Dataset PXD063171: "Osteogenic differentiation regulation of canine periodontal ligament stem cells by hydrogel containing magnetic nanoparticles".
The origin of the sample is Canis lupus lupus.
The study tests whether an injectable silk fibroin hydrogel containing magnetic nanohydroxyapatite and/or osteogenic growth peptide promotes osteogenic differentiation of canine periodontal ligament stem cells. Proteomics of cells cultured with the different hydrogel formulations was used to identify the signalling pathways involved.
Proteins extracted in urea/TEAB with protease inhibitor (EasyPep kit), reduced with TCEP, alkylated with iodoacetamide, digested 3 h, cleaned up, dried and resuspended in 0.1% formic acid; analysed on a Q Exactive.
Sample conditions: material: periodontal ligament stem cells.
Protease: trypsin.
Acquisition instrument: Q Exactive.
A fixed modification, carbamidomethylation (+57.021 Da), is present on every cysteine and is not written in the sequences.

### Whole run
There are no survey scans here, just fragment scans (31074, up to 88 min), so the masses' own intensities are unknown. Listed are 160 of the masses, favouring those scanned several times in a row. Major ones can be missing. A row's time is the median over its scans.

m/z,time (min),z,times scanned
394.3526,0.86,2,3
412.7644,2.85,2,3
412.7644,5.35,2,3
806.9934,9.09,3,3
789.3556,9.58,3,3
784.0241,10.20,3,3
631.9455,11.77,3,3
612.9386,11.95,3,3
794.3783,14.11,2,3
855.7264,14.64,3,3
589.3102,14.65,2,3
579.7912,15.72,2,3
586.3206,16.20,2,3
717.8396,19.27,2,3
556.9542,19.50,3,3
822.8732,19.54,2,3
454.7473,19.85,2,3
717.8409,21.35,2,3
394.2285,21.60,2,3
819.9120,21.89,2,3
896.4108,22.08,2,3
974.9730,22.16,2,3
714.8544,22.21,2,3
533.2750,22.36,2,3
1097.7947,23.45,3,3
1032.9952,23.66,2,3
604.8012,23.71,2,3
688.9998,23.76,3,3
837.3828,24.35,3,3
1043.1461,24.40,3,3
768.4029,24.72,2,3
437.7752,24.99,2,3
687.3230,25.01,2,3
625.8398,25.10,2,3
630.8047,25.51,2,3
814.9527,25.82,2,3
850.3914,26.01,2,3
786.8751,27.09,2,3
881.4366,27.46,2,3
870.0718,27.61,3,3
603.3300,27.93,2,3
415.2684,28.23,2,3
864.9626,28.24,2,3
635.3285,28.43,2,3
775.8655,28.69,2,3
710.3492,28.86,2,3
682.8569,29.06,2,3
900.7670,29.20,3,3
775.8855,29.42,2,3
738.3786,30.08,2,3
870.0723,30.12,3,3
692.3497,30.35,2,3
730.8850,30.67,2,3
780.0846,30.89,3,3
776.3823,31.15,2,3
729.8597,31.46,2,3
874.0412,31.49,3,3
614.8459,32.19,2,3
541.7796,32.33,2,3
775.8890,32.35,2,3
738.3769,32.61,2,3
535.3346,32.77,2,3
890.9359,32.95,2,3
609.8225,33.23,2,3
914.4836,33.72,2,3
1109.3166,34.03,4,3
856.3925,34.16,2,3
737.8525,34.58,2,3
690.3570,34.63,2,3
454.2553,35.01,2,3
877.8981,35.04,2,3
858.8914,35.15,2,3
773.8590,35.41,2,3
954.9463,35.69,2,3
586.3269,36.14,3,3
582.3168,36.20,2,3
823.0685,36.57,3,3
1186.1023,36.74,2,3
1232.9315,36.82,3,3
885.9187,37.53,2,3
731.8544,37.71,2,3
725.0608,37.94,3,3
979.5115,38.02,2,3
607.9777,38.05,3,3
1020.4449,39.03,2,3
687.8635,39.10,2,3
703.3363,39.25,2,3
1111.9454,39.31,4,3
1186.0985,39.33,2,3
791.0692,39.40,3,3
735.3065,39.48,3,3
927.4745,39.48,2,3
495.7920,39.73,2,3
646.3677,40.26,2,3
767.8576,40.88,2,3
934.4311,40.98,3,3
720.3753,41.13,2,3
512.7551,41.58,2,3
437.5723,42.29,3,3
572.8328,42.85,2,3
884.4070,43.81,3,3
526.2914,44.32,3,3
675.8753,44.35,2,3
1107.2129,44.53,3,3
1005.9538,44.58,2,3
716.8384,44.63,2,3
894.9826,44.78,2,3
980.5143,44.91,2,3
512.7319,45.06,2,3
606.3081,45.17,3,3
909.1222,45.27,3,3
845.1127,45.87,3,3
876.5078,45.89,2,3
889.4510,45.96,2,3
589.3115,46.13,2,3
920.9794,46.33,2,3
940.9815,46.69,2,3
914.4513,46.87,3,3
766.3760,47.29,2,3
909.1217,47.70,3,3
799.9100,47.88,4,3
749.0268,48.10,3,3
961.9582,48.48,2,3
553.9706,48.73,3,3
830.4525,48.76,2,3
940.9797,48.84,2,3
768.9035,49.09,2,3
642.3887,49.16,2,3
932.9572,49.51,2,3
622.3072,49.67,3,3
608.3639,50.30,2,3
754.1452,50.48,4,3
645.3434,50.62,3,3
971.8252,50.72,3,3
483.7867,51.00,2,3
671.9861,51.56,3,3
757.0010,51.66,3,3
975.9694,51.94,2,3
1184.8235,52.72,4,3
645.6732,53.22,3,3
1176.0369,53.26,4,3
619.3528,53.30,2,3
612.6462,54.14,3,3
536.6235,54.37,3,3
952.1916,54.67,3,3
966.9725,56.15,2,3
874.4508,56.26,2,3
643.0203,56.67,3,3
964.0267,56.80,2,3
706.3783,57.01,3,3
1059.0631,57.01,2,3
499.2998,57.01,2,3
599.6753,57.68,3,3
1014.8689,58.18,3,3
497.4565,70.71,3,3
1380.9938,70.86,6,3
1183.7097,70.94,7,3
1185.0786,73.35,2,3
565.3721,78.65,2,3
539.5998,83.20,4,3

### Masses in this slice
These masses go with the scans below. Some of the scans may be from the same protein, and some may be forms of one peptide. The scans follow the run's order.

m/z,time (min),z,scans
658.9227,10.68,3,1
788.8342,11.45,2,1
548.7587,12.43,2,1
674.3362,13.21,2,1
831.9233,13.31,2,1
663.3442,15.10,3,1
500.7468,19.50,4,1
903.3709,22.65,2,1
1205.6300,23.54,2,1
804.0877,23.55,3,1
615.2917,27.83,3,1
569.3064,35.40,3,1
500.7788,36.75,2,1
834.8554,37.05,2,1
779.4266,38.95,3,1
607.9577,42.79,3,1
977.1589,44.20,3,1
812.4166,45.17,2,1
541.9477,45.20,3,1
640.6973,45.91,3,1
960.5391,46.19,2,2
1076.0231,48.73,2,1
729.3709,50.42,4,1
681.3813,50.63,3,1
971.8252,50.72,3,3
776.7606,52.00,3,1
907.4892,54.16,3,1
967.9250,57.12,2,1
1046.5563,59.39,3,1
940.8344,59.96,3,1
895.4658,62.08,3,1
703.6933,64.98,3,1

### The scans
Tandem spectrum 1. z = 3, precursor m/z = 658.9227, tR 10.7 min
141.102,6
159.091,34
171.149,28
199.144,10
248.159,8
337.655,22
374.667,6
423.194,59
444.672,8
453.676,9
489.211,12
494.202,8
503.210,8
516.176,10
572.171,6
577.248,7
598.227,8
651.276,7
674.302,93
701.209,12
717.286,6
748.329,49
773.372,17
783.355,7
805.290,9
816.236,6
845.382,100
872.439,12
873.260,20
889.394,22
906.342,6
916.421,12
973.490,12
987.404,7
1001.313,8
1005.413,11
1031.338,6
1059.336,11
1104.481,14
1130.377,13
Ion assignments:
y2 +TK 248.159
y5 +NCE 651.276
y6 +P 748.329
y6²⁺ 374.667
y7 +P 845.382
y7²⁺ 423.194
y8 +A 916.421
b4 572.171
b5 +E 701.209
b6 +N[+0.9840] 816.236
b7 +G 873.260
b8 +W 1059.336
b9 +A 1130.377
a8 1031.338
int. PPNCE 598.227
imm W 159.091
Best hit: NCHCEN[+0.9840]GWAPPNCETK, very high
Protein: ADAM metallopeptidase domain 9 (ADAM9, A0A8C0N948)

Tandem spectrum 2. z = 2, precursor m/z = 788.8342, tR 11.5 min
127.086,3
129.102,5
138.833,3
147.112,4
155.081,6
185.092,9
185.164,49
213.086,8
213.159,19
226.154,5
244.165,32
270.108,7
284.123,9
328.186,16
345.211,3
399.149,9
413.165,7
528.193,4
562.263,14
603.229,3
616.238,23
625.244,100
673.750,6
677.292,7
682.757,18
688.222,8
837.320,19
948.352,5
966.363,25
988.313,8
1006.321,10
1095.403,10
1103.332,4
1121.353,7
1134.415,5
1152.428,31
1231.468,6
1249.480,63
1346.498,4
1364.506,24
Ion assignments:
y1 +K 147.112
y2 +P 244.165
y3 +T 345.211
y5 +CG 562.263
y6 +D 677.292
y7 +C 837.320
y8 +E 966.363
y9 +E 1095.403
y10 +G 1152.428
y11 +P 1249.480
y11²⁺ 625.244
y12 +D 1364.506
y12²⁺ 682.757
b2 +LV 213.159
b3 +D 328.186
y1-H2O 129.102
y2-H2O 226.154
y8-H2O 948.352
y10-H2O 1134.415
y11-H2O 1231.468
y11-H2O²⁺ 616.238
y12-H2O 1346.498
y12-H2O²⁺ 673.750
a2 185.164
int. PG-CO 127.086
int. PG 155.081
int. DP-CO 185.092
int. DP 213.086
int. DPG 270.108
int. PGE 284.123
int. DPGE 399.149
int. PGEE 413.165
int. PGEECD 688.222
Best hit: LVDPGEECDCGTPK, very high
Protein: ADAM metallopeptidase domain 9 (ADAM9, A0A8C0N948)

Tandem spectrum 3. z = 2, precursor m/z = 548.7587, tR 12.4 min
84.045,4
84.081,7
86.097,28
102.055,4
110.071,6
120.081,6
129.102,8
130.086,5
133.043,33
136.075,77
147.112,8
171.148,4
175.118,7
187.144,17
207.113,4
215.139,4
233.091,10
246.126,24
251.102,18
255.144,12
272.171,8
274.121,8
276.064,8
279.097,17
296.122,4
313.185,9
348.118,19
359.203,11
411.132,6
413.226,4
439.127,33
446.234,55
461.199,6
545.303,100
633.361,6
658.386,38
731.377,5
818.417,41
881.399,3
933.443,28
Ion assignments:
y1 +R 175.118
y2 +P 272.171
y3 +S 359.203
y4 +S 446.234
y5 +V 545.303
y6 +I 658.386
y7 +C 818.417
y8 +D 933.443
b2 +YD 279.097
b3 +C 439.127
y2-NH3 255.144
a2 251.102
a3 411.132
int. CI-CO 246.126
int. CI 274.121
int. DC 276.064
imm L/I 86.097
imm C(cam) 133.043
imm Y 136.075
Best hit: YDCIVSSPR, very high
Protein: procollagen-lysine 5-dioxygenase (PLOD3, A0A8C0MBD9)

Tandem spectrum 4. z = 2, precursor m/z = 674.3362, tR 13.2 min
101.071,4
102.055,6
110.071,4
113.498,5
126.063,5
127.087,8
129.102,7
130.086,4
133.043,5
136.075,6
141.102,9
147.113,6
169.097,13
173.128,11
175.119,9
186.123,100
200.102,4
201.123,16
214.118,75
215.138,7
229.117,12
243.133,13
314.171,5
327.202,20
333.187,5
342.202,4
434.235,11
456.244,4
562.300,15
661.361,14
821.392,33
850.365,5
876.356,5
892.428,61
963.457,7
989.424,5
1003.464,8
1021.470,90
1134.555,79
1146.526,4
Ion assignments:
y1 +R 175.119
y3 +GT 333.187
y4 +T 434.235
y6 +VQ 661.361
y7 +C 821.392
y8 +A 892.428
y9 +E 1021.470
y10 +I 1134.555
b2 +NV 214.118
b3 +I 327.202
b4 +E 456.244
y9-H2O 1003.464
a2 186.123
int. IE-CO 215.138
int. IE 243.133
int. IEA 314.171
int. VIE 342.202
imm Q 101.071
imm E 102.055
imm C(cam) 133.043
Best hit: NVIEACVQTGTR, very high
Protein: 3 beta-hydroxysteroid dehydrogenase type 7 (HSD3B7, A0A8C0YWP4)

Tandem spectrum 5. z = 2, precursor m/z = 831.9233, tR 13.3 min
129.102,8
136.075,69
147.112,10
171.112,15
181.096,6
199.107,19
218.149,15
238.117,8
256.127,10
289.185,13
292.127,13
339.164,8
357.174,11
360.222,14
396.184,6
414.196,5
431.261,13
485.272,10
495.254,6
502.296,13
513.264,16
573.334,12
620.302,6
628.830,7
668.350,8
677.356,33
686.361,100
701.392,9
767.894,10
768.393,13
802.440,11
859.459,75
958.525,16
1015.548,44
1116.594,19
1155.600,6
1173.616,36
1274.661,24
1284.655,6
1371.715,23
Ion assignments:
y1 +K 147.112
y2 +A 218.149
y3 +A 289.185
y4 +A 360.222
y5 +A 431.261
y6 +A 502.296
y7 +A 573.334
y8 +Q 701.392
y9 +T 802.440
y10 +G 859.459
y11 +V 958.525
y12 +G 1015.548
y13 +T 1116.594
y14 +G 1173.616
y15 +T 1274.661
y16 +P 1371.715
y16²⁺ 686.361
y17²⁺ +Y 767.894
b3 +AGY 292.127
y1-H2O 129.102
y6-NH3 485.272
y14-H2O 1155.600
y15-H2O²⁺ 628.830
y16-H2O²⁺ 677.356
int. PT-CO 171.112
int. PT-H2O 181.096
int. PT 199.107
int. PTG-H2O 238.117
int. PTG 256.127
int. PTGT 357.174
int. PTGTG 414.196
int. PTGTGV 513.264
imm Y 136.075
y17²⁺ iso1 768.393
Best hit: AGYPTGTGVGTQAAAAAAK, very high
Protein: Elastin (ELN, A0A8P0SS84)

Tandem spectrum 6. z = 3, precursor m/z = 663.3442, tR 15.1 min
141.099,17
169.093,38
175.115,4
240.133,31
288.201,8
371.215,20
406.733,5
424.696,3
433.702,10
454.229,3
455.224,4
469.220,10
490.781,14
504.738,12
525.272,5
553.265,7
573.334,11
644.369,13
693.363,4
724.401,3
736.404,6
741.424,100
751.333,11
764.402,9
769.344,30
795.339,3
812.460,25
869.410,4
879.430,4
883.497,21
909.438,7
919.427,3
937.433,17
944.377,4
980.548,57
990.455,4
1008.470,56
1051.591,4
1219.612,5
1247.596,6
Ion assignments:
y2 +IR 288.201
y5 +GVE 573.334
y6 +A 644.369
y7 +P 741.424
y7²⁺ 371.215
y8 +A 812.460
y8²⁺ 406.733
y9 +A 883.497
y10 +P 980.548
y10²⁺ 490.781
y11 +A 1051.591
b7 769.344
b8²⁺ +P 433.702
b9 +A 937.433
b9²⁺ 469.220
b10 +A 1008.470
b10²⁺ 504.738
b11²⁺ +P 553.265
b13 +AA 1247.596
y7-NH3 724.401
b7-H2O 751.333
b8-H2O²⁺ 424.696
b9-H2O 919.427
b10-H2O 990.455
a9 909.438
int. APA 240.133
int. PAGVE 454.229
Best hit: EDAREPAPAAPAAPAGVEIR, very high
Protein: Dihydropyrimidinase like 3 (DPYSL3, A0A8I3PFJ6)

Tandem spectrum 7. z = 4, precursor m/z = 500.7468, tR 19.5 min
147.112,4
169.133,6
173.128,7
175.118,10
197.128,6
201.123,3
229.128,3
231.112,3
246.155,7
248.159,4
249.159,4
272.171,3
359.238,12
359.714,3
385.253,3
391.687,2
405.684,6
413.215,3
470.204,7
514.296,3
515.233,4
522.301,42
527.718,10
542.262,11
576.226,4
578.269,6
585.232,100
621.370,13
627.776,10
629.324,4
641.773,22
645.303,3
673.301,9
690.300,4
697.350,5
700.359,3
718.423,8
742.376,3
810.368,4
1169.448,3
Ion assignments:
y1 +R 175.118
y2 +A 246.155
y3 +L 359.238
y4 +Y 522.301
y5 +V 621.370
y6 +P 718.423
y6²⁺ 359.714
b4 515.233
b6 +SA 673.301
b7 +H 810.368
b7²⁺ 405.684
b8²⁺ +E 470.204
b9²⁺ +D 527.718
b10 +D 1169.448
b10²⁺ 585.232
b11²⁺ +L 641.773
b12²⁺ +P 690.300
y2-NH3 229.128
b10-H2O²⁺ 576.226
a6 645.303
int. PV-CO 169.133
int. PV 197.128
Best hit: RGWDSAHEDDLPVYLAR, very high
Protein: Dihydropyrimidinase like 3 (DPYSL3, A0A8I3PFJ6)

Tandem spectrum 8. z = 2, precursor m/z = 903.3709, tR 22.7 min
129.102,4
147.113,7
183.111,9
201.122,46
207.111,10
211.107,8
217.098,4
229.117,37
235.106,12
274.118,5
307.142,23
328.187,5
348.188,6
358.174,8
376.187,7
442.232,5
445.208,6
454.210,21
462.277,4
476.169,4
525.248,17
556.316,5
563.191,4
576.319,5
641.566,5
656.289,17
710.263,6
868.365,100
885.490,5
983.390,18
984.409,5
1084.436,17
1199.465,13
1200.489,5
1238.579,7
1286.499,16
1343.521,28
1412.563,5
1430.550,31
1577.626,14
Ion assignments:
y1 +K 147.113
y2 +C 307.142
y3 +F 454.210
y4 +A 525.248
y5 +M 656.289
y7 +PD 868.365
y8 +D 983.390
y9 +T 1084.436
y10 +D 1199.465
y11 +S 1286.499
y12 +G 1343.521
y13 +S 1430.550
y14 +F 1577.626
b2 +EV 229.117
b3 +F 376.187
y1-H2O 129.102
b2-H2O 211.107
b3-H2O 358.174
b4-H2O 445.208
a2 201.122
a3 348.188
int. FS-CO 207.111
int. FS-H2O 217.098
int. FS 235.106
Best hit: EVFSGSDTDPDMAFCK, very high
Protein: procollagen-lysine 5-dioxygenase (PLOD3, A0A8C0MBD9)

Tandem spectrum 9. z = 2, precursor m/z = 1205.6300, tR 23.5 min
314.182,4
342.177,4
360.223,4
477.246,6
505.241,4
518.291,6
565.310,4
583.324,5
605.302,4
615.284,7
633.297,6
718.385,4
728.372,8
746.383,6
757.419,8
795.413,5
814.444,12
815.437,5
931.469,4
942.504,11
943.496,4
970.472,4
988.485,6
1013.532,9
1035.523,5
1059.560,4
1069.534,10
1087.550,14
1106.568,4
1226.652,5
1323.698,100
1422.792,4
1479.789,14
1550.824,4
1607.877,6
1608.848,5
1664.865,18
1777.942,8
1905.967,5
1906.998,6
Ion assignments:
y4 360.223
y6 +SA 518.291
y9 +PAA 757.419
y10 +G 814.444
y12 +GA 942.504
y13 +A 1013.532
y16 +GGV 1226.652
y17 +P 1323.698
y19 +GV 1479.789
y20 +A 1550.824
y22 +GG 1664.865
y23 +L 1777.942
b6 505.241
b8 +GA 633.297
b9 +L 746.383
b12 +GGA 931.469
b13 +G 988.485
b14 +V 1087.550
y21-H2O²⁺ 795.413
b8-H2O 615.284
b9-H2O 728.372
b13-H2O 970.472
b14-H2O 1069.534
a6 477.246
a8 605.302
a9 718.385
a14 1059.560
Best hit: YGAGGVGALGGAGVPGGVAGAGPAASAAAAK, very high
Protein: Elastin (ELN, A0A8P0SS84)

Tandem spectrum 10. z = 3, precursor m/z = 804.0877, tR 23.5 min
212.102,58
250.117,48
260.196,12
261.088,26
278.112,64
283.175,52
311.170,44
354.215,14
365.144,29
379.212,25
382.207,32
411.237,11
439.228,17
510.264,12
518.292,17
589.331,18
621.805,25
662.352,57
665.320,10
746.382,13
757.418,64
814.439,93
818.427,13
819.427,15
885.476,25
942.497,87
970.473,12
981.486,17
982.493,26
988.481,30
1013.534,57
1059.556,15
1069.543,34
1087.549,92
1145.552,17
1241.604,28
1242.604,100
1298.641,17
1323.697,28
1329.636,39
The same neutral mass as scan 9, in a different charge state and at about the same time. Recurring here: scan 9's b13, b14, y6, y9, y10, y12, y13 and y17.
Ion assignments:
y6 518.292
y7 +A 589.331
y9 +PA 757.418
y9²⁺ 379.212
y10 +G 814.439
y11 +A 885.476
y12 +G 942.497
y13 +A 1013.534
y17 1323.697
y17²⁺ 662.352
b9 746.382
b13 988.481
b14 +V 1087.549
b17 +PGG 1298.641
b13-H2O 970.473
b14-H2O 1069.543
a14 1059.556
int. PGG 212.102
int. GVPG 311.170
int. PGGVA 382.207
int. PGGVAG 439.228
Best hit: YGAGGVGALGGAGVPGGVAGAGPAASAAAAK, high
Protein: Elastin (ELN, A0A8P0SS84)
Looks chimeric with: NYSPYYNTIDDLK, charge 2, m/z 803.38; its peaks: y2 260.196, b2 278.112, b3 365.144, y7 818.427, y8 981.486, y10 1241.604

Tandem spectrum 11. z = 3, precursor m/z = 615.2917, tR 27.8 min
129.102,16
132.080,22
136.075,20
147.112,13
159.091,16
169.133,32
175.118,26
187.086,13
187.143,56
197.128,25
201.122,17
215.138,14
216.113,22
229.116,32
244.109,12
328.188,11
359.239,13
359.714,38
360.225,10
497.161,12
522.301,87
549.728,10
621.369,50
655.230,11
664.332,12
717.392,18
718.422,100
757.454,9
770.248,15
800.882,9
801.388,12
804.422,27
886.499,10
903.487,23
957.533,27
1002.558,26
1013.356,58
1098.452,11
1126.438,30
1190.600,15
Against scan 7, this peptide measures about 156.10 Da lighter. The peaks in common include scan 7's y1, y3, y4, y5, y6 and y6²⁺. Moved by the same mass: that scan's b10 to 1013.356 (b9 here).
Ion assignments:
y1 +R 175.118
y3 +LA 359.239
y4 +Y 522.301
y5 +V 621.369
y6 +P 718.422
y6²⁺ 359.714
y10 1190.600
y11²⁺ +H 664.332
y14²⁺ +DSA 800.882
b2 +GW 244.109
b9 1013.356
b10 +L 1126.438
a2 216.113
int. PV-CO 169.133
int. PV 197.128
int. DL-CO 201.122
int. DL 229.116
int. HEDD 497.161
imm Y 136.075
imm W 159.091
y14²⁺ iso1 801.388
Best hit: GWDSAHEDDLPVYLAR, very high
Protein: Dihydropyrimidinase like 3 (DPYSL3, A0A8I3PFJ6)

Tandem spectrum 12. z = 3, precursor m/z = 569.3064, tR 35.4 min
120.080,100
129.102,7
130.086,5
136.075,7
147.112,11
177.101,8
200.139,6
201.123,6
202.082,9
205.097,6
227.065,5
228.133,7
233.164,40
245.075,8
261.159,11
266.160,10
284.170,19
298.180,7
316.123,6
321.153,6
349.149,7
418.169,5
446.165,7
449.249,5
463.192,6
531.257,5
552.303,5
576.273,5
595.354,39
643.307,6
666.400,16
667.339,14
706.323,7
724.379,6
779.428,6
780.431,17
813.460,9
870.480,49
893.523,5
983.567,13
Ion assignments:
y1 +K 147.112
y2 +H 284.170
y5 +PTI 595.354
y5²⁺ 298.180
y7 +FA 813.460
y8 +G 870.480
y9 +I 983.567
b2 +FL 261.159
b6 576.273
y1-H2O 129.102
y1-NH3 130.086
y2-H2O 266.160
b7-NH3 706.323
a2 233.164
int. GF-CO 177.101
int. LN-CO 200.139
int. NS 202.082
int. GF 205.097
int. LN 228.133
int. NSGG 316.123
int. SGGF 349.149
int. PTIH 449.249
imm F 120.080
Best hit: FLNSGGFIGFAPTIHK, very high
Protein: procollagen-lysine 5-dioxygenase (PLOD3, A0A8C0MBD9)

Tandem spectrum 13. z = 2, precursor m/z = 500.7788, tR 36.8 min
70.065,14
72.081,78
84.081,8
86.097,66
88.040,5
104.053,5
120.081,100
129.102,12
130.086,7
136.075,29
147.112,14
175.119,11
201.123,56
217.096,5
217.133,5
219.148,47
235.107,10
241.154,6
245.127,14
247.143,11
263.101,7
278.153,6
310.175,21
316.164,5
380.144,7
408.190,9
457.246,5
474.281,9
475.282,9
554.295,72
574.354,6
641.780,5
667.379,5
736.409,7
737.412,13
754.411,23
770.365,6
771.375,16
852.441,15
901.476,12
Ion assignments:
y1 +K 147.112
y2 +Y 310.175
y3 +F 457.246
y4 +P 554.295
y5 +I 667.379
y6 +S 754.411
y7 +F 901.476
b2 +VF 247.143
y1-H2O 129.102
y1-NH3 130.086
b3-H2O 316.164
a2 219.148
int. SI 201.123
int. FS-H2O 217.096
int. PF-CO 217.133
int. FS 235.107
int. PF 245.127
int. PFY 408.190
imm P 70.065
imm V 72.081
imm K-NH3 84.081
imm L/I 86.097
imm F 120.081
imm Y 136.075
Best hit: VFSIPFYK, very high
Protein: Integrin alpha-2 (ITGA2, A0A8C0S0G4)

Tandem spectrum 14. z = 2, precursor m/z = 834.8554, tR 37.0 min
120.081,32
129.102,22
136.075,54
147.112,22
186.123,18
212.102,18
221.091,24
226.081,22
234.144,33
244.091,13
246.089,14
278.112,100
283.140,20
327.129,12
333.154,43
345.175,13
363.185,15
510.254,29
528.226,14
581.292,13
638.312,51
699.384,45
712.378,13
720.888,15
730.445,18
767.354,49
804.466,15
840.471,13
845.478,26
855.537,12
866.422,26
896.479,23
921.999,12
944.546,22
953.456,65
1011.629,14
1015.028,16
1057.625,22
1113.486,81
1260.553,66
Ion assignments:
y1 +K 147.112
y2 +S 234.144
y3 +E 363.185
y4 +F 510.254
y5 +A 581.292
y6 +G 638.312
y7 +E 767.354
y8 +V 866.422
y9 +S 953.456
y10 +C 1113.486
y11 +F 1260.553
b2 +YG 221.091
b3 +G 278.112
y1-H2O 129.102
y3-H2O 345.175
int. GGM 246.089
imm F 120.081
imm Y 136.075
Best hit: YGGMFCSVEGAFESK, very high
Protein: Dihydropyrimidinase like 3 (DPYSL3, A0A8I3PFJ6)

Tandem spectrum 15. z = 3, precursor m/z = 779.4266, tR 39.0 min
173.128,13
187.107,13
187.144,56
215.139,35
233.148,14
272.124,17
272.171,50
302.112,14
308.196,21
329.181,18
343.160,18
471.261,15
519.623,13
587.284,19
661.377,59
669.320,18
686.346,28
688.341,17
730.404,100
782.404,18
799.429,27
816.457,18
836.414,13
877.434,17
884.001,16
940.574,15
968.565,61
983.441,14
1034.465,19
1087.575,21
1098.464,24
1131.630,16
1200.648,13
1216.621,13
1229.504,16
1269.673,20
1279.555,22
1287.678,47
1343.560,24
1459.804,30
Ion assignments:
y2 +LT 233.148
b2 +VS 187.107
b7 686.346
b8 +I 799.429
b15 1459.804
b15²⁺ 730.404
b18²⁺ +PPL 884.001
y2-H2O 215.139
b7-NH3 669.320
b8-NH3 782.404
int. PPL 308.196
int. PPLY 471.261
Best hit: VSSQGNLIPARPAPAPPLYSSLT, high
Protein: ADAM metallopeptidase domain 9 (ADAM9, A0A8C0N948)

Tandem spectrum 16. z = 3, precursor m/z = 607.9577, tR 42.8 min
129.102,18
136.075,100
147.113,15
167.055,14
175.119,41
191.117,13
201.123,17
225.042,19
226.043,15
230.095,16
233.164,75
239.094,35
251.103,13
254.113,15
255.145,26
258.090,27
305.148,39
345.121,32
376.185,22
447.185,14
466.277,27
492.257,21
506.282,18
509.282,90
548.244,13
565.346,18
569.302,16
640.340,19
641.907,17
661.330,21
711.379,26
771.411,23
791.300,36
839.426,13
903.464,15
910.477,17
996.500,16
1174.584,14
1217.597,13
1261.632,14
Ion assignments:
y1 +R 175.119
y3 +YK[+43.0058] 509.282
y3²⁺ 255.145
y5 +YV 771.411
y9 1217.597
y3-NH3 492.257
a2 233.164
int. PCS 345.121
int. PFSD 447.185
imm Y 136.075
Best hit: FIPCSPFSDYVYK[+43.0058]R, very low
Protein: Dihydropyrimidinase like 3 (DPYSL3, A0A8I3PFJ6), if the peptide is right

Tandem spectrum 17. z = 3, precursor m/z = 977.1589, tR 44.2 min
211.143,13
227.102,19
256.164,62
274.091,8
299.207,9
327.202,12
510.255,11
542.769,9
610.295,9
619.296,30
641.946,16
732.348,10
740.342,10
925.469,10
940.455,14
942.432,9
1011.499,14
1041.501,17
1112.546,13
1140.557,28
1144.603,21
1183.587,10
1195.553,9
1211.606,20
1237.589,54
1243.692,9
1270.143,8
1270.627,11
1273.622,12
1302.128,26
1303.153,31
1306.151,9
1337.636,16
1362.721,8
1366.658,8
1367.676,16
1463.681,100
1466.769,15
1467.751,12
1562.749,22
Ion assignments:
y4 510.255
y6 +TE 740.342
y8 +SL 940.455
y9 +A 1011.499
y10 +E 1140.557
y11 +P 1237.589
y11²⁺ 619.296
y12 +E 1366.658
y13 +P 1463.681
y13²⁺ 732.348
y14 +V 1562.749
y23²⁺ 1273.622
y24²⁺ +G 1302.128
y25²⁺ +A 1337.636
b3 +AAL 256.164
b4 +A 327.202
b14 1367.676
b15 +V 1466.769
y11-H2O²⁺ 610.295
a4 299.207
int. PE 227.102
Best hit: AALAGGTTM[+15.9949]IIDHVVPEPEASLTEAYEK, high
Protein: Dihydropyrimidinase like 3 (DPYSL3, A0A8I3PFJ6)

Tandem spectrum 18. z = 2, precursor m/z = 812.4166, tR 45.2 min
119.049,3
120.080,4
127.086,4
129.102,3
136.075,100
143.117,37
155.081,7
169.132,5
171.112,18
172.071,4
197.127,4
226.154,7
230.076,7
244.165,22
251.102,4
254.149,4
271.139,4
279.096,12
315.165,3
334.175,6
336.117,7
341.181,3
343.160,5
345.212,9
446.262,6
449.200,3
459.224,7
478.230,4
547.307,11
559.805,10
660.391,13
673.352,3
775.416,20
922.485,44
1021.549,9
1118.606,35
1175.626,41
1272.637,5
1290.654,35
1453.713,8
Ion assignments:
y2 +PK 244.165
y3 +T 345.212
y4 +T 446.262
y5 +T 547.307
y6 +L 660.391
y7 +D 775.416
y8 +F 922.485
y9 +V 1021.549
y10 +P 1118.606
y10²⁺ 559.805
y11 +G 1175.626
y12 +D 1290.654
y13 +Y 1453.713
b2 +GL 171.112
b3 +Y 334.175
b4 +D 449.200
y1-H2O 129.102
y2-H2O 226.154
y12-H2O 1272.637
a2 143.117
int. GP-CO 127.086
int. GP 155.081
int. PV-CO 169.132
int. PV 197.127
int. YD-CO 251.102
int. GPV 254.149
int. YD 279.096
int. YDG 336.117
int. PVFD 459.224
int. PVFDLT 673.352
imm F 120.080
imm Y 136.075
Best hit: GLYDGPVFDLTTTPK, very high
Protein: Dihydropyrimidinase like 3 (DPYSL3, A0A8I3PFJ6)

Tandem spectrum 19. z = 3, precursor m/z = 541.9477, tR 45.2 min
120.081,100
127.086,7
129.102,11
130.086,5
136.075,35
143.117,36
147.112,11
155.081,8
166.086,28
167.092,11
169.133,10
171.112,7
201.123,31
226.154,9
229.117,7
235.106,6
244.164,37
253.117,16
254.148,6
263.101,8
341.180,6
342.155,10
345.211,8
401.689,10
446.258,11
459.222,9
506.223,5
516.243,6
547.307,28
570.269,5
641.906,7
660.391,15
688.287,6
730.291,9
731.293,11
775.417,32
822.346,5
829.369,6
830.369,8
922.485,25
Same neutral mass as scan 18, in a different charge state and at about the same time. Recurring here: scan 18's b2, y2, y3, y4, y5, y6, y7 and y8.
Ion assignments:
y1 +K 147.112
y2 +P 244.164
y3 +T 345.211
y4 +T 446.258
y5 +T 547.307
y6 +L 660.391
y7 +D 775.417
y8 +F 922.485
b2 +GL 171.112
b5 +YDG 506.223
y1-H2O 129.102
y1-NH3 130.086
y2-H2O 226.154
a2 143.117
int. GP-CO 127.086
int. GP 155.081
int. DL-CO 201.123
int. DL 229.117
int. FD-CO 235.106
int. GPV 254.148
int. FD 263.101
int. PVFD 459.222
imm F 120.081
imm Y 136.075
Best hit: GLYDGPVFDLTTTPK, very high
Protein: Dihydropyrimidinase like 3 (DPYSL3, A0A8I3PFJ6)

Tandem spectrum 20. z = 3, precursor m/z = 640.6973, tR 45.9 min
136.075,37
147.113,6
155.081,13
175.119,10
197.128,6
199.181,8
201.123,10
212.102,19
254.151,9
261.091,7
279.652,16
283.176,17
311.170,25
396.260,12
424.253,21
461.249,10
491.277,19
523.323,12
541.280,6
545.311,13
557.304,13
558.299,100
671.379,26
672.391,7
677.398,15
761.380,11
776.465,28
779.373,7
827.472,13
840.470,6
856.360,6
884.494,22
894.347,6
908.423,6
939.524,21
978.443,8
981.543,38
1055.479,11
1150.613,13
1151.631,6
Ion assignments:
y1 +R 175.119
y5 461.249
y6 +P 558.299
y6²⁺ 279.652
y7 +L 671.379
y9 +GV 827.472
y10 +G 884.494
y11 +P 981.543
y11²⁺ 491.277
b2 +VP 197.128
b3 +G 254.151
b6 +VGL 523.323
b8 +PG 677.398
b9 +V 776.465
b10 +Y 939.524
int. PG 155.081
int. PGG 212.102
int. PGVG 311.170
int. PGVGL 424.253
imm Y 136.075
Best hit: VPGVGLPGVYPGGVLPGTGAR, very high
Protein: Elastin (ELN, A0A8P0SS84)

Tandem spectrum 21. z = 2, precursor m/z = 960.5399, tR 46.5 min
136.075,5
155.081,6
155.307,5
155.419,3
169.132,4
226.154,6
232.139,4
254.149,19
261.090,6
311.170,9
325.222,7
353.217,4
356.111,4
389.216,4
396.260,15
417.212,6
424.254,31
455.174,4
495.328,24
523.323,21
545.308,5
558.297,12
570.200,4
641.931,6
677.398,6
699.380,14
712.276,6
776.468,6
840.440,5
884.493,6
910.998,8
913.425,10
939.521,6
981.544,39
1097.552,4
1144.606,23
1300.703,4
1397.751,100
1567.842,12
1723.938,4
Same neutral mass as scan 20, in a different charge state. Shared peaks include scan 20's b3, b6, b8, b9, b10, y6, y10 and y11.
Ion assignments:
y6 558.297
y10 884.493
y11 +P 981.544
y12 +Y 1144.606
y14 +GV 1300.703
y15 +P 1397.751
y15²⁺ 699.380
y17 +GL 1567.842
y19 +GV 1723.938
y20²⁺ +P 910.998
b3 +VPG 254.149
b4 +V 353.217
b6 +GL 523.323
b8 +PG 677.398
b9 +V 776.468
b10 +Y 939.521
a2 169.132
a3 226.154
a4 325.222
a6 495.328
int. PG 155.081
int. PGVG 311.170
int. PGVY 417.212
int. PGVGL 424.254
imm Y 136.075
Best hit: VPGVGLPGVYPGGVLPGTGAR, very high
Protein: Elastin (ELN, A0A8P0SS84)

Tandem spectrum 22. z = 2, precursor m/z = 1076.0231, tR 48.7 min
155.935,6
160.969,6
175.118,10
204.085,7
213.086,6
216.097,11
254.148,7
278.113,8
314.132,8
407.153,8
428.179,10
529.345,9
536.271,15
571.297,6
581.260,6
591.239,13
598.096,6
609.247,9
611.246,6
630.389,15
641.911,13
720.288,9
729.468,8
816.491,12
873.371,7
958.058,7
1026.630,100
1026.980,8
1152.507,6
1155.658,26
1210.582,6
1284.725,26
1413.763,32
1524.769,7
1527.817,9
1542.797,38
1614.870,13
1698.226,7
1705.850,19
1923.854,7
Ion assignments:
y1 +R 175.118
y4 +QLL 529.345
y5 +T 630.389
y6 +V 729.468
y7 +S 816.491
y9 +PL 1026.630
y10 +E 1155.658
y11 +E 1284.725
y12 +E 1413.763
y13 +E 1542.797
y14 +Y 1705.850
b5 609.247
y13-H2O 1524.769
b2-H2O 213.086
b3-H2O 314.132
b4-H2O 428.179
b5-H2O 591.239
b6-H2O 720.288
int. TN 216.097
int. NY 278.113
int. NYE 407.153
Best hit: ETTNYEEEEPLSVTQLLR, very high
Protein: ADAM metallopeptidase domain 9 (ADAM9, A0A8C0N948)

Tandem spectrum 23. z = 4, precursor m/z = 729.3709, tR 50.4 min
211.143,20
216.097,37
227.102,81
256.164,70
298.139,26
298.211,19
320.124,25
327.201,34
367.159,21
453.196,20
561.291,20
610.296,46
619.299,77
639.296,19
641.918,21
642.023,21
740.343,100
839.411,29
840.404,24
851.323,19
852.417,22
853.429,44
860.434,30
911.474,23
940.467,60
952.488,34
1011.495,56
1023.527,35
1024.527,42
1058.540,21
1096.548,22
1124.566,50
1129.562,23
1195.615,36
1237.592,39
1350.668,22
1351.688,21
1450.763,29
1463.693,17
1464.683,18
Ion assignments:
y5 639.296
y6 +T 740.343
y7 +L 853.429
y8 +S 940.467
y9 +A 1011.495
y11 +PE 1237.592
y11²⁺ 619.299
y13 +PE 1463.693
b3 +AAL 256.164
b4 +A 327.201
b14 1351.688
b15 +V 1450.763
y11-H2O²⁺ 610.296
int. GGT 216.097
int. PE 227.102
int. PEA 298.139
int. PEPE 453.196
Best hit: AALAGGTTMIIDHVVPEPEASLTEAYEK at M+1, high
Protein: Dihydropyrimidinase like 3 (DPYSL3, A0A8I3PFJ6)

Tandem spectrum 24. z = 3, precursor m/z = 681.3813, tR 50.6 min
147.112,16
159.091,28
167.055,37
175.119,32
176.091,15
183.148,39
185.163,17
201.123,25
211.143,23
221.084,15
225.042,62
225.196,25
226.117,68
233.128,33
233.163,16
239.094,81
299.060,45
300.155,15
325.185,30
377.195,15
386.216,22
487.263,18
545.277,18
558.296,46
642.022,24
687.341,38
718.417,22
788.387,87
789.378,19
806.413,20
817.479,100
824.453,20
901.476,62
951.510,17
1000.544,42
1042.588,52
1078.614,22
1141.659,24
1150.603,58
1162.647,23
Ion assignments:
y1 +R 175.119
y3 +PN 386.216
y4 +T 487.263
y5 +A 558.296
y6 +E 687.341
y7 +T 788.387
y8 +L 901.476
y9 +V 1000.544
b2 +LP 211.143
b7 718.417
b8 +V 817.479
b10 +PQ 1042.588
b11 +V 1141.659
a2 183.148
int. PQ 226.117
int. VPQ 325.185
Best hit: LPEPLPAVPQVLTEATPNR, very high
Protein: Alpha-N-acetylglucosaminidase (NAGLU, A0A8C0LZD2)

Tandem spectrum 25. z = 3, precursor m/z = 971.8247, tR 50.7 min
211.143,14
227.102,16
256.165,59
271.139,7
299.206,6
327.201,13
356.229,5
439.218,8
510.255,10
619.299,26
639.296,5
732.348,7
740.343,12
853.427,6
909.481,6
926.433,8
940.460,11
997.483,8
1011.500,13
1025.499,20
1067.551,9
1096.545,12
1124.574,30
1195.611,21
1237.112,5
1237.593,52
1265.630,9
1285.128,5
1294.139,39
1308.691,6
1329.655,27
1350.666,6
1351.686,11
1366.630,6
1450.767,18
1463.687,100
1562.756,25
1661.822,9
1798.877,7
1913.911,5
Relative to scan 17, the neutral mass is about 16.00 Da lighter. Shared peaks include scan 17's y8, y9, y11, y11²⁺, y12, y13, y13²⁺ and y14. Moved by the same mass, divided by the ion's charge: that scan's b15 to 1450.767, y23²⁺ to 1265.630, y24²⁺ to 1294.139, y25²⁺ to 1329.655.
Ion assignments:
y3 +YEK 439.218
y4 +A 510.255
y5 +E 639.296
y6 +T 740.343
y7 +L 853.427
y8 +S 940.460
y9 +A 1011.500
y11 +PE 1237.593
y11²⁺ 619.299
y12 +E 1366.630
y13 +P 1463.687
y13²⁺ 732.348
y14 +V 1562.756
y15 +V 1661.822
y16 +H 1798.877
y17 +D 1913.911
y22²⁺ 1237.112
y23²⁺ +G 1265.630
y24²⁺ +G 1294.139
y25²⁺ +A 1329.655
b3 +AAL 256.165
b4 +A 327.201
b15 1450.767
y24-H2O²⁺ 1285.128
a4 299.206
int. PE 227.102
Best hit: AALAGGTTMIIDHVVPEPEASLTEAYEK, very high
Protein: Dihydropyrimidinase like 3 (DPYSL3, A0A8I3PFJ6)

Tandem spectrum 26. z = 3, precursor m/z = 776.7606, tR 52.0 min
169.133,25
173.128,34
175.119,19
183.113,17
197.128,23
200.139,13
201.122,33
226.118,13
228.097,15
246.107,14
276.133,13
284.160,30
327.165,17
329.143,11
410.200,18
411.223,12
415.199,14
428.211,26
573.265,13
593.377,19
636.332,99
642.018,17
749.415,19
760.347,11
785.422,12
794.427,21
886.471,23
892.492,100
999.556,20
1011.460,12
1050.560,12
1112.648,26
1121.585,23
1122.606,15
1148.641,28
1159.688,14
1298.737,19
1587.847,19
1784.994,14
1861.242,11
Ion assignments:
y3 +YTK 411.223
y5 +PQ 636.332
y6 +I 749.415
y7 +H 886.471
y8 +I 999.556
y9 +I 1112.648
y11 +SV 1298.737
y14 +SMA 1587.847
y14²⁺ 794.427
y16²⁺ +PV 892.492
b2 +VT 201.122
y14-H2O²⁺ 785.422
b2-H2O 183.113
b3-H2O 284.160
b5-H2O 428.211
a2 173.128
int. VP-CO 169.133
int. VP 197.128
int. PQ 226.118
int. TGS-H2O 228.097
int. TGS 246.107
int. PVSM 415.199
int. PVSMAS 573.265
Best hit: VTTGSVPVSMASVIIHIPQYTK, high
Protein: Integrin alpha-2 (ITGA2, A0A8C0S0G4)

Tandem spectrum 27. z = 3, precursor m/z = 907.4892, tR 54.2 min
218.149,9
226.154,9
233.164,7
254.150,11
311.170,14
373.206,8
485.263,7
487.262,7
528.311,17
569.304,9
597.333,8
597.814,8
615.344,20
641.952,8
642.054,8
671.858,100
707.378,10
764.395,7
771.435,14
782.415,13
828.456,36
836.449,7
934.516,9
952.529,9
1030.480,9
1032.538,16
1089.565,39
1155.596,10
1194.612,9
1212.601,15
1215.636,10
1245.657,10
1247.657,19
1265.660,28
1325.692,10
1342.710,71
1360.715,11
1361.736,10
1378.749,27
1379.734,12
Ion assignments:
y2 +AK 218.149
y6 528.311
y7 +S 615.344
y9 +GV 771.435
y10 +G 828.456
y12 +GF 1032.538
y13 +G 1089.565
y15 +GV 1245.657
y16 +P 1342.710
y16²⁺ 671.858
b8 597.333
b11 +GAG 782.415
b13 +GL 952.529
b17 1194.612
b18 +A 1265.660
b19 +I 1378.749
y16-NH3 1325.692
b10-H2O 707.378
b11-H2O 764.395
b13-H2O 934.516
b18-H2O 1247.657
b19-H2O 1360.715
int. PGV 254.150
int. PGVG 311.170
Best hit: GLGGAGALGAGGLGAGGAIPGVGGFGGVSPAAAAK, high
Protein: Elastin (ELN, A0A8P0SS84)

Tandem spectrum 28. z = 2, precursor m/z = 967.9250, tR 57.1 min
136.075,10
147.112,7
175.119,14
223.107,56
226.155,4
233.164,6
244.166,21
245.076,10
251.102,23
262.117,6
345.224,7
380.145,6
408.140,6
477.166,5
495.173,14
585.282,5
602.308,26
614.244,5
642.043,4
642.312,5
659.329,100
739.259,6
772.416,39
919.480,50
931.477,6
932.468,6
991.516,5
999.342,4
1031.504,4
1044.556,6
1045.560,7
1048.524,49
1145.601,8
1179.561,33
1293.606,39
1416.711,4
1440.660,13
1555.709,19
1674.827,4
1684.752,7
Ion assignments:
y1 +R 175.119
y3 +GL 345.224
y5 +PC 602.308
y6 +G 659.329
y7 +L 772.416
y8 +F 919.480
y9 +E 1048.524
y10 +M 1179.561
y11 +N 1293.606
y12 +F 1440.660
y13 +D 1555.709
y14 +E 1684.752
b2 +SY 251.102
b3 +E 380.145
b4 +D 495.173
y5-NH3 585.282
y9-NH3 1031.504
b4-H2O 477.166
b6-NH3 739.259
b8-NH3 999.342
a2 223.107
int. ED 245.076
int. FN 262.117
int. YED 408.140
imm Y 136.075
Best hit: SYEDFNMEFLGPCGLR, very high
Protein: 3 beta-hydroxysteroid dehydrogenase type 7 (HSD3B7, A0A8C0YWP4)

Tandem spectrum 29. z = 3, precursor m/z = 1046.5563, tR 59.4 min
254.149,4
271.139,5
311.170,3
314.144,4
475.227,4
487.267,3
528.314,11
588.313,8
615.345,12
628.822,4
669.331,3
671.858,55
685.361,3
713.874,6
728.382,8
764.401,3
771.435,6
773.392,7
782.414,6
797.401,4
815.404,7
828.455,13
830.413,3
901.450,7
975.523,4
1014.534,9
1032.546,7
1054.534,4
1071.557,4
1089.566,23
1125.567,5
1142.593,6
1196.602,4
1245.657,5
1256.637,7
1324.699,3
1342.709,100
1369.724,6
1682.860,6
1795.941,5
Against scan 27, this peptide measures about 417.20 Da heavier. The peaks in common include that scan's y7, y9, y10, y12, y13, y15, y16 and y16²⁺. Shifted by that mass: that scan's b8 to 1014.534 (b12 here), b13 to 1369.724 (b17 here), b18 to 1682.860 (b22 here), b19 to 1795.941 (b23 here).
Ion assignments:
y6 528.314
y7 +S 615.345
y9 +GV 771.435
y10 +G 828.455
y11 +F 975.523
y12 +G 1032.546
y13 +G 1089.566
y15 +GV 1245.657
y16 +P 1342.709
y16²⁺ 671.858
b3 +AAQ 271.139
b5 +FG 475.227
b6 +L 588.313
b9 +GGA 773.392
b10 +G 830.413
b11 +A 901.450
b12 +L 1014.534
b13 +G 1071.557
b14 +A 1142.593
b16 +GG 1256.637
b17 +L 1369.724
b22 1682.860
b23 +I 1795.941
y16-H2O 1324.699
b13-NH3 1054.534
b14-NH3 1125.567
int. PGV 254.149
int. PGVG 311.170
Best hit: AAQFGLGGAGALGAGGLGAGGAIPGVGGFGGVSPAAAAK, very high
Protein: Elastin (ELN, A0A8P0SS84)

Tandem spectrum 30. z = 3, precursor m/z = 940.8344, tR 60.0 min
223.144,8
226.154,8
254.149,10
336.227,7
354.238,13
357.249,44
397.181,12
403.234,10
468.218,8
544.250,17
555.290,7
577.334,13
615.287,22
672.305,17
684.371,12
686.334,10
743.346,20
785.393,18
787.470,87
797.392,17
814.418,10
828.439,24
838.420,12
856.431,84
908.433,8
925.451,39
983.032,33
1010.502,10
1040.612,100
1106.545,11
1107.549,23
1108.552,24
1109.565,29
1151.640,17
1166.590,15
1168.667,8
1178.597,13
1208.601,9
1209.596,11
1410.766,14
Ion assignments:
y3 +PIK 357.249
y5 +GY 577.334
y7 +PL 787.470
y10 +PGV 1040.612
y11 +Q 1168.667
y14 +GGQ 1410.766
y20²⁺ 983.032
b6 397.181
b7 +A 468.218
b8 +F 615.287
b10 +AG 743.346
b11 +I 856.431
b13 +PG 1010.502
b14 +V 1109.565
b15 +G 1166.590
y11-NH3 1151.640
b11-H2O 838.420
a11 828.439
int. PGV 254.149
int. PGVGPF 555.290
Best hit: APGGGGAFAGIPGVGPFGGQQPGVPLGYPIK, very high
Protein: Elastin (ELN, A0A8P0SS84)

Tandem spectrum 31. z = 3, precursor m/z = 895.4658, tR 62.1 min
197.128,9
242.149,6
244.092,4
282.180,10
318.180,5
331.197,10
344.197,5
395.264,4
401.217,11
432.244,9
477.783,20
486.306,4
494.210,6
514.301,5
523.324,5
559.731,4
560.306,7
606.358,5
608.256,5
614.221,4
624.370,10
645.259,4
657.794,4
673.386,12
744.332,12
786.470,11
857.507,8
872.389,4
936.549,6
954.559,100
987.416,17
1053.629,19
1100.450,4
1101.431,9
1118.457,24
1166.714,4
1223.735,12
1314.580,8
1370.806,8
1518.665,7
Ion assignments:
y3 +PSK 331.197
y4 +T 432.244
y5 +Q 560.306
y6 +I 673.386
y7 +I 786.470
y8 +A 857.507
y9 +P 954.559
y9²⁺ 477.783
y10 +V 1053.629
y11 +I 1166.714
y12 +G 1223.735
y13 +F 1370.806
b2 +LQ 242.149
b5 +CEN 645.259
b6 +V 744.332
b7 +Q 872.389
b8 +D 987.416
b9 +M 1118.457
b11 +PV 1314.580
b13 +FG 1518.665
y9-H2O 936.549
b9-H2O 1100.450
b9-NH3 1101.431
int. PV 197.128
int. EN 244.092
int. PAI 282.180
int. FGI 318.180
int. PVF 344.197
int. PAII 395.264
int. PVFG 401.217
int. PVFGI 514.301
int. PAIIQ 523.324
int. PAIIQT 624.370
Best hit: LQCENVQDMPVFGIVPAIIQTPSK, very high
Protein: ADAM metallopeptidase domain 9 (ADAM9, A0A8C0N948)

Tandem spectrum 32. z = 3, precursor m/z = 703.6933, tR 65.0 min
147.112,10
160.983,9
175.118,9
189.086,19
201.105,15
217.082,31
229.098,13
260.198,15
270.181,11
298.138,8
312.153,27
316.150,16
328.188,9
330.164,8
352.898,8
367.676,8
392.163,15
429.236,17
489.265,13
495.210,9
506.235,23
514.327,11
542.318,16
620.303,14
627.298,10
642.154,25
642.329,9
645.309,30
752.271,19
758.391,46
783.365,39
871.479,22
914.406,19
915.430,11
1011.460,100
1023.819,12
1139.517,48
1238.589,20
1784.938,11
Ion assignments:
y1 +K 147.112
y2 +L 260.198
y4 +ND 489.265
y5 +M 620.303
y6 +Y 783.365
y7 +M 914.406
y8 +P 1011.460
y8²⁺ 506.235
y10 +GA 1139.517
y11 +V 1238.589
b2 +DT 217.082
b3 +I 330.164
b6 +TDV 645.309
b7 +L 758.391
b8 +L 871.479
b3-H2O 312.153
b6-H2O 627.298
a2 189.086
int. PM-CO 201.105
int. PM 229.098
int. LVG 270.181
int. TDV-H2O 298.138
int. TDV 316.150
int. DVL 328.188
int. PMY 392.163
int. ITDV 429.236
int. PMYMND 752.271
Best hit: DTITDVLLVGAPMYMNDLK, very high
Protein: Integrin alpha-2 (ITGA2, A0A8C0S0G4)

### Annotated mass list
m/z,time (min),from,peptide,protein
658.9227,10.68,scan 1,NCHCEN[+0.9840]GWAPPNCETK,ADAM9
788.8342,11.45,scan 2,LVDPGEECDCGTPK,ADAM9
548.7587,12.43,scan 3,YDCIVSSPR,PLOD3
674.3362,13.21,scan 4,NVIEACVQTGTR,HSD3B7
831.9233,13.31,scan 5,AGYPTGTGVGTQAAAAAAK,ELN
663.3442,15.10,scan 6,EDAREPAPAAPAAPAGVEIR,DPYSL3
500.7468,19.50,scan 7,RGWDSAHEDDLPVYLAR,DPYSL3
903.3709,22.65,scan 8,EVFSGSDTDPDMAFCK,PLOD3
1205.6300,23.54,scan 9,YGAGGVGALGGAGVPGGVAGAGPAASAAAAK,ELN
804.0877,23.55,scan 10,YGAGGVGALGGAGVPGGVAGAGPAASAAAAK,ELN
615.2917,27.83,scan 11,GWDSAHEDDLPVYLAR,DPYSL3
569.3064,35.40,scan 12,FLNSGGFIGFAPTIHK,PLOD3
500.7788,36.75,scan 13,VFSIPFYK,ITGA2
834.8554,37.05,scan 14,YGGMFCSVEGAFESK,DPYSL3
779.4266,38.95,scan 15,VSSQGNLIPARPAPAPPLYSSLT,ADAM9
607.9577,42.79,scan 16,FIPCSPFSDYVYK[+43.0058]R (only a guess),"DPYSL3, if the peptide is right"
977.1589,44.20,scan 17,AALAGGTTM[+15.9949]IIDHVVPEPEASLTEAYEK,DPYSL3
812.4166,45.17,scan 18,GLYDGPVFDLTTTPK,DPYSL3
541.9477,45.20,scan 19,GLYDGPVFDLTTTPK,DPYSL3
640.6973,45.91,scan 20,VPGVGLPGVYPGGVLPGTGAR,ELN
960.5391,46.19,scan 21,VPGVGLPGVYPGGVLPGTGAR,ELN
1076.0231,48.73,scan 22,ETTNYEEEEPLSVTQLLR,ADAM9
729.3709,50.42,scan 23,AALAGGTTMIIDHVVPEPEASLTEAYEK at M+1,DPYSL3
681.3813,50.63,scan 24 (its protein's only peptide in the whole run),LPEPLPAVPQVLTEATPNR,NAGLU (rests on one peptide)
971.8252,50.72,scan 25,AALAGGTTMIIDHVVPEPEASLTEAYEK,DPYSL3
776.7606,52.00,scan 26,VTTGSVPVSMASVIIHIPQYTK,ITGA2
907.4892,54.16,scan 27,GLGGAGALGAGGLGAGGAIPGVGGFGGVSPAAAAK,ELN
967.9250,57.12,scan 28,SYEDFNMEFLGPCGLR,HSD3B7
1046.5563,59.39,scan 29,AAQFGLGGAGALGAGGLGAGGAIPGVGGFGGVSPAAAAK,ELN
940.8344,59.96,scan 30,APGGGGAFAGIPGVGPFGGQQPGVPLGYPIK,ELN
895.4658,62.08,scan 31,LQCENVQDMPVFGIVPAIIQTPSK,ADAM9
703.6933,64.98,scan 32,DTITDVLLVGAPMYMNDLK,ITGA2

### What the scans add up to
- Scans 1, 2, 15, 22 and 31: 5 peptides of ADAM metallopeptidase domain 9 (ADAM9, A0A8C0N948). These scans cover residues 204-221, 440-453, 592-615, 680-695 and 816-838 of its 838 residues.
- Scans 3, 8 and 12: 3 peptides of procollagen-lysine 5-dioxygenase (PLOD3, A0A8C0MBD9). These scans cover residues 165-180, 482-497 and 698-706 of its 740 residues.
- Scans 4 and 28: 2 peptides of 3 beta-hydroxysteroid dehydrogenase type 7 (HSD3B7, A0A8C0YWP4). These scans cover residues 111-122 and 267-282 of its 369 residues.
- Scans 5, 9, 10, 20, 21, 27, 29 and 30: 6 peptides of Elastin (ELN, A0A8P0SS84). These scans cover residues 168-188, 208-238, 271-289, 630-660 and 665-703 of its 763 residues.
- Scans 6, 7, 11, 14, 17, 18, 19, 23 and 25: 6 peptides of Dihydropyrimidinase like 3 (DPYSL3, A0A8I3PFJ6). These scans cover residues 6-22, 34-48, 103-122, 220-247 and 622-636 of its 695 residues. Scan 16 may belong here too.
- Scans 13, 26 and 32: 3 peptides of Integrin alpha-2 (ITGA2, A0A8C0S0G4). These scans cover residues 501-519, 778-785 and 975-996 of its 1179 residues.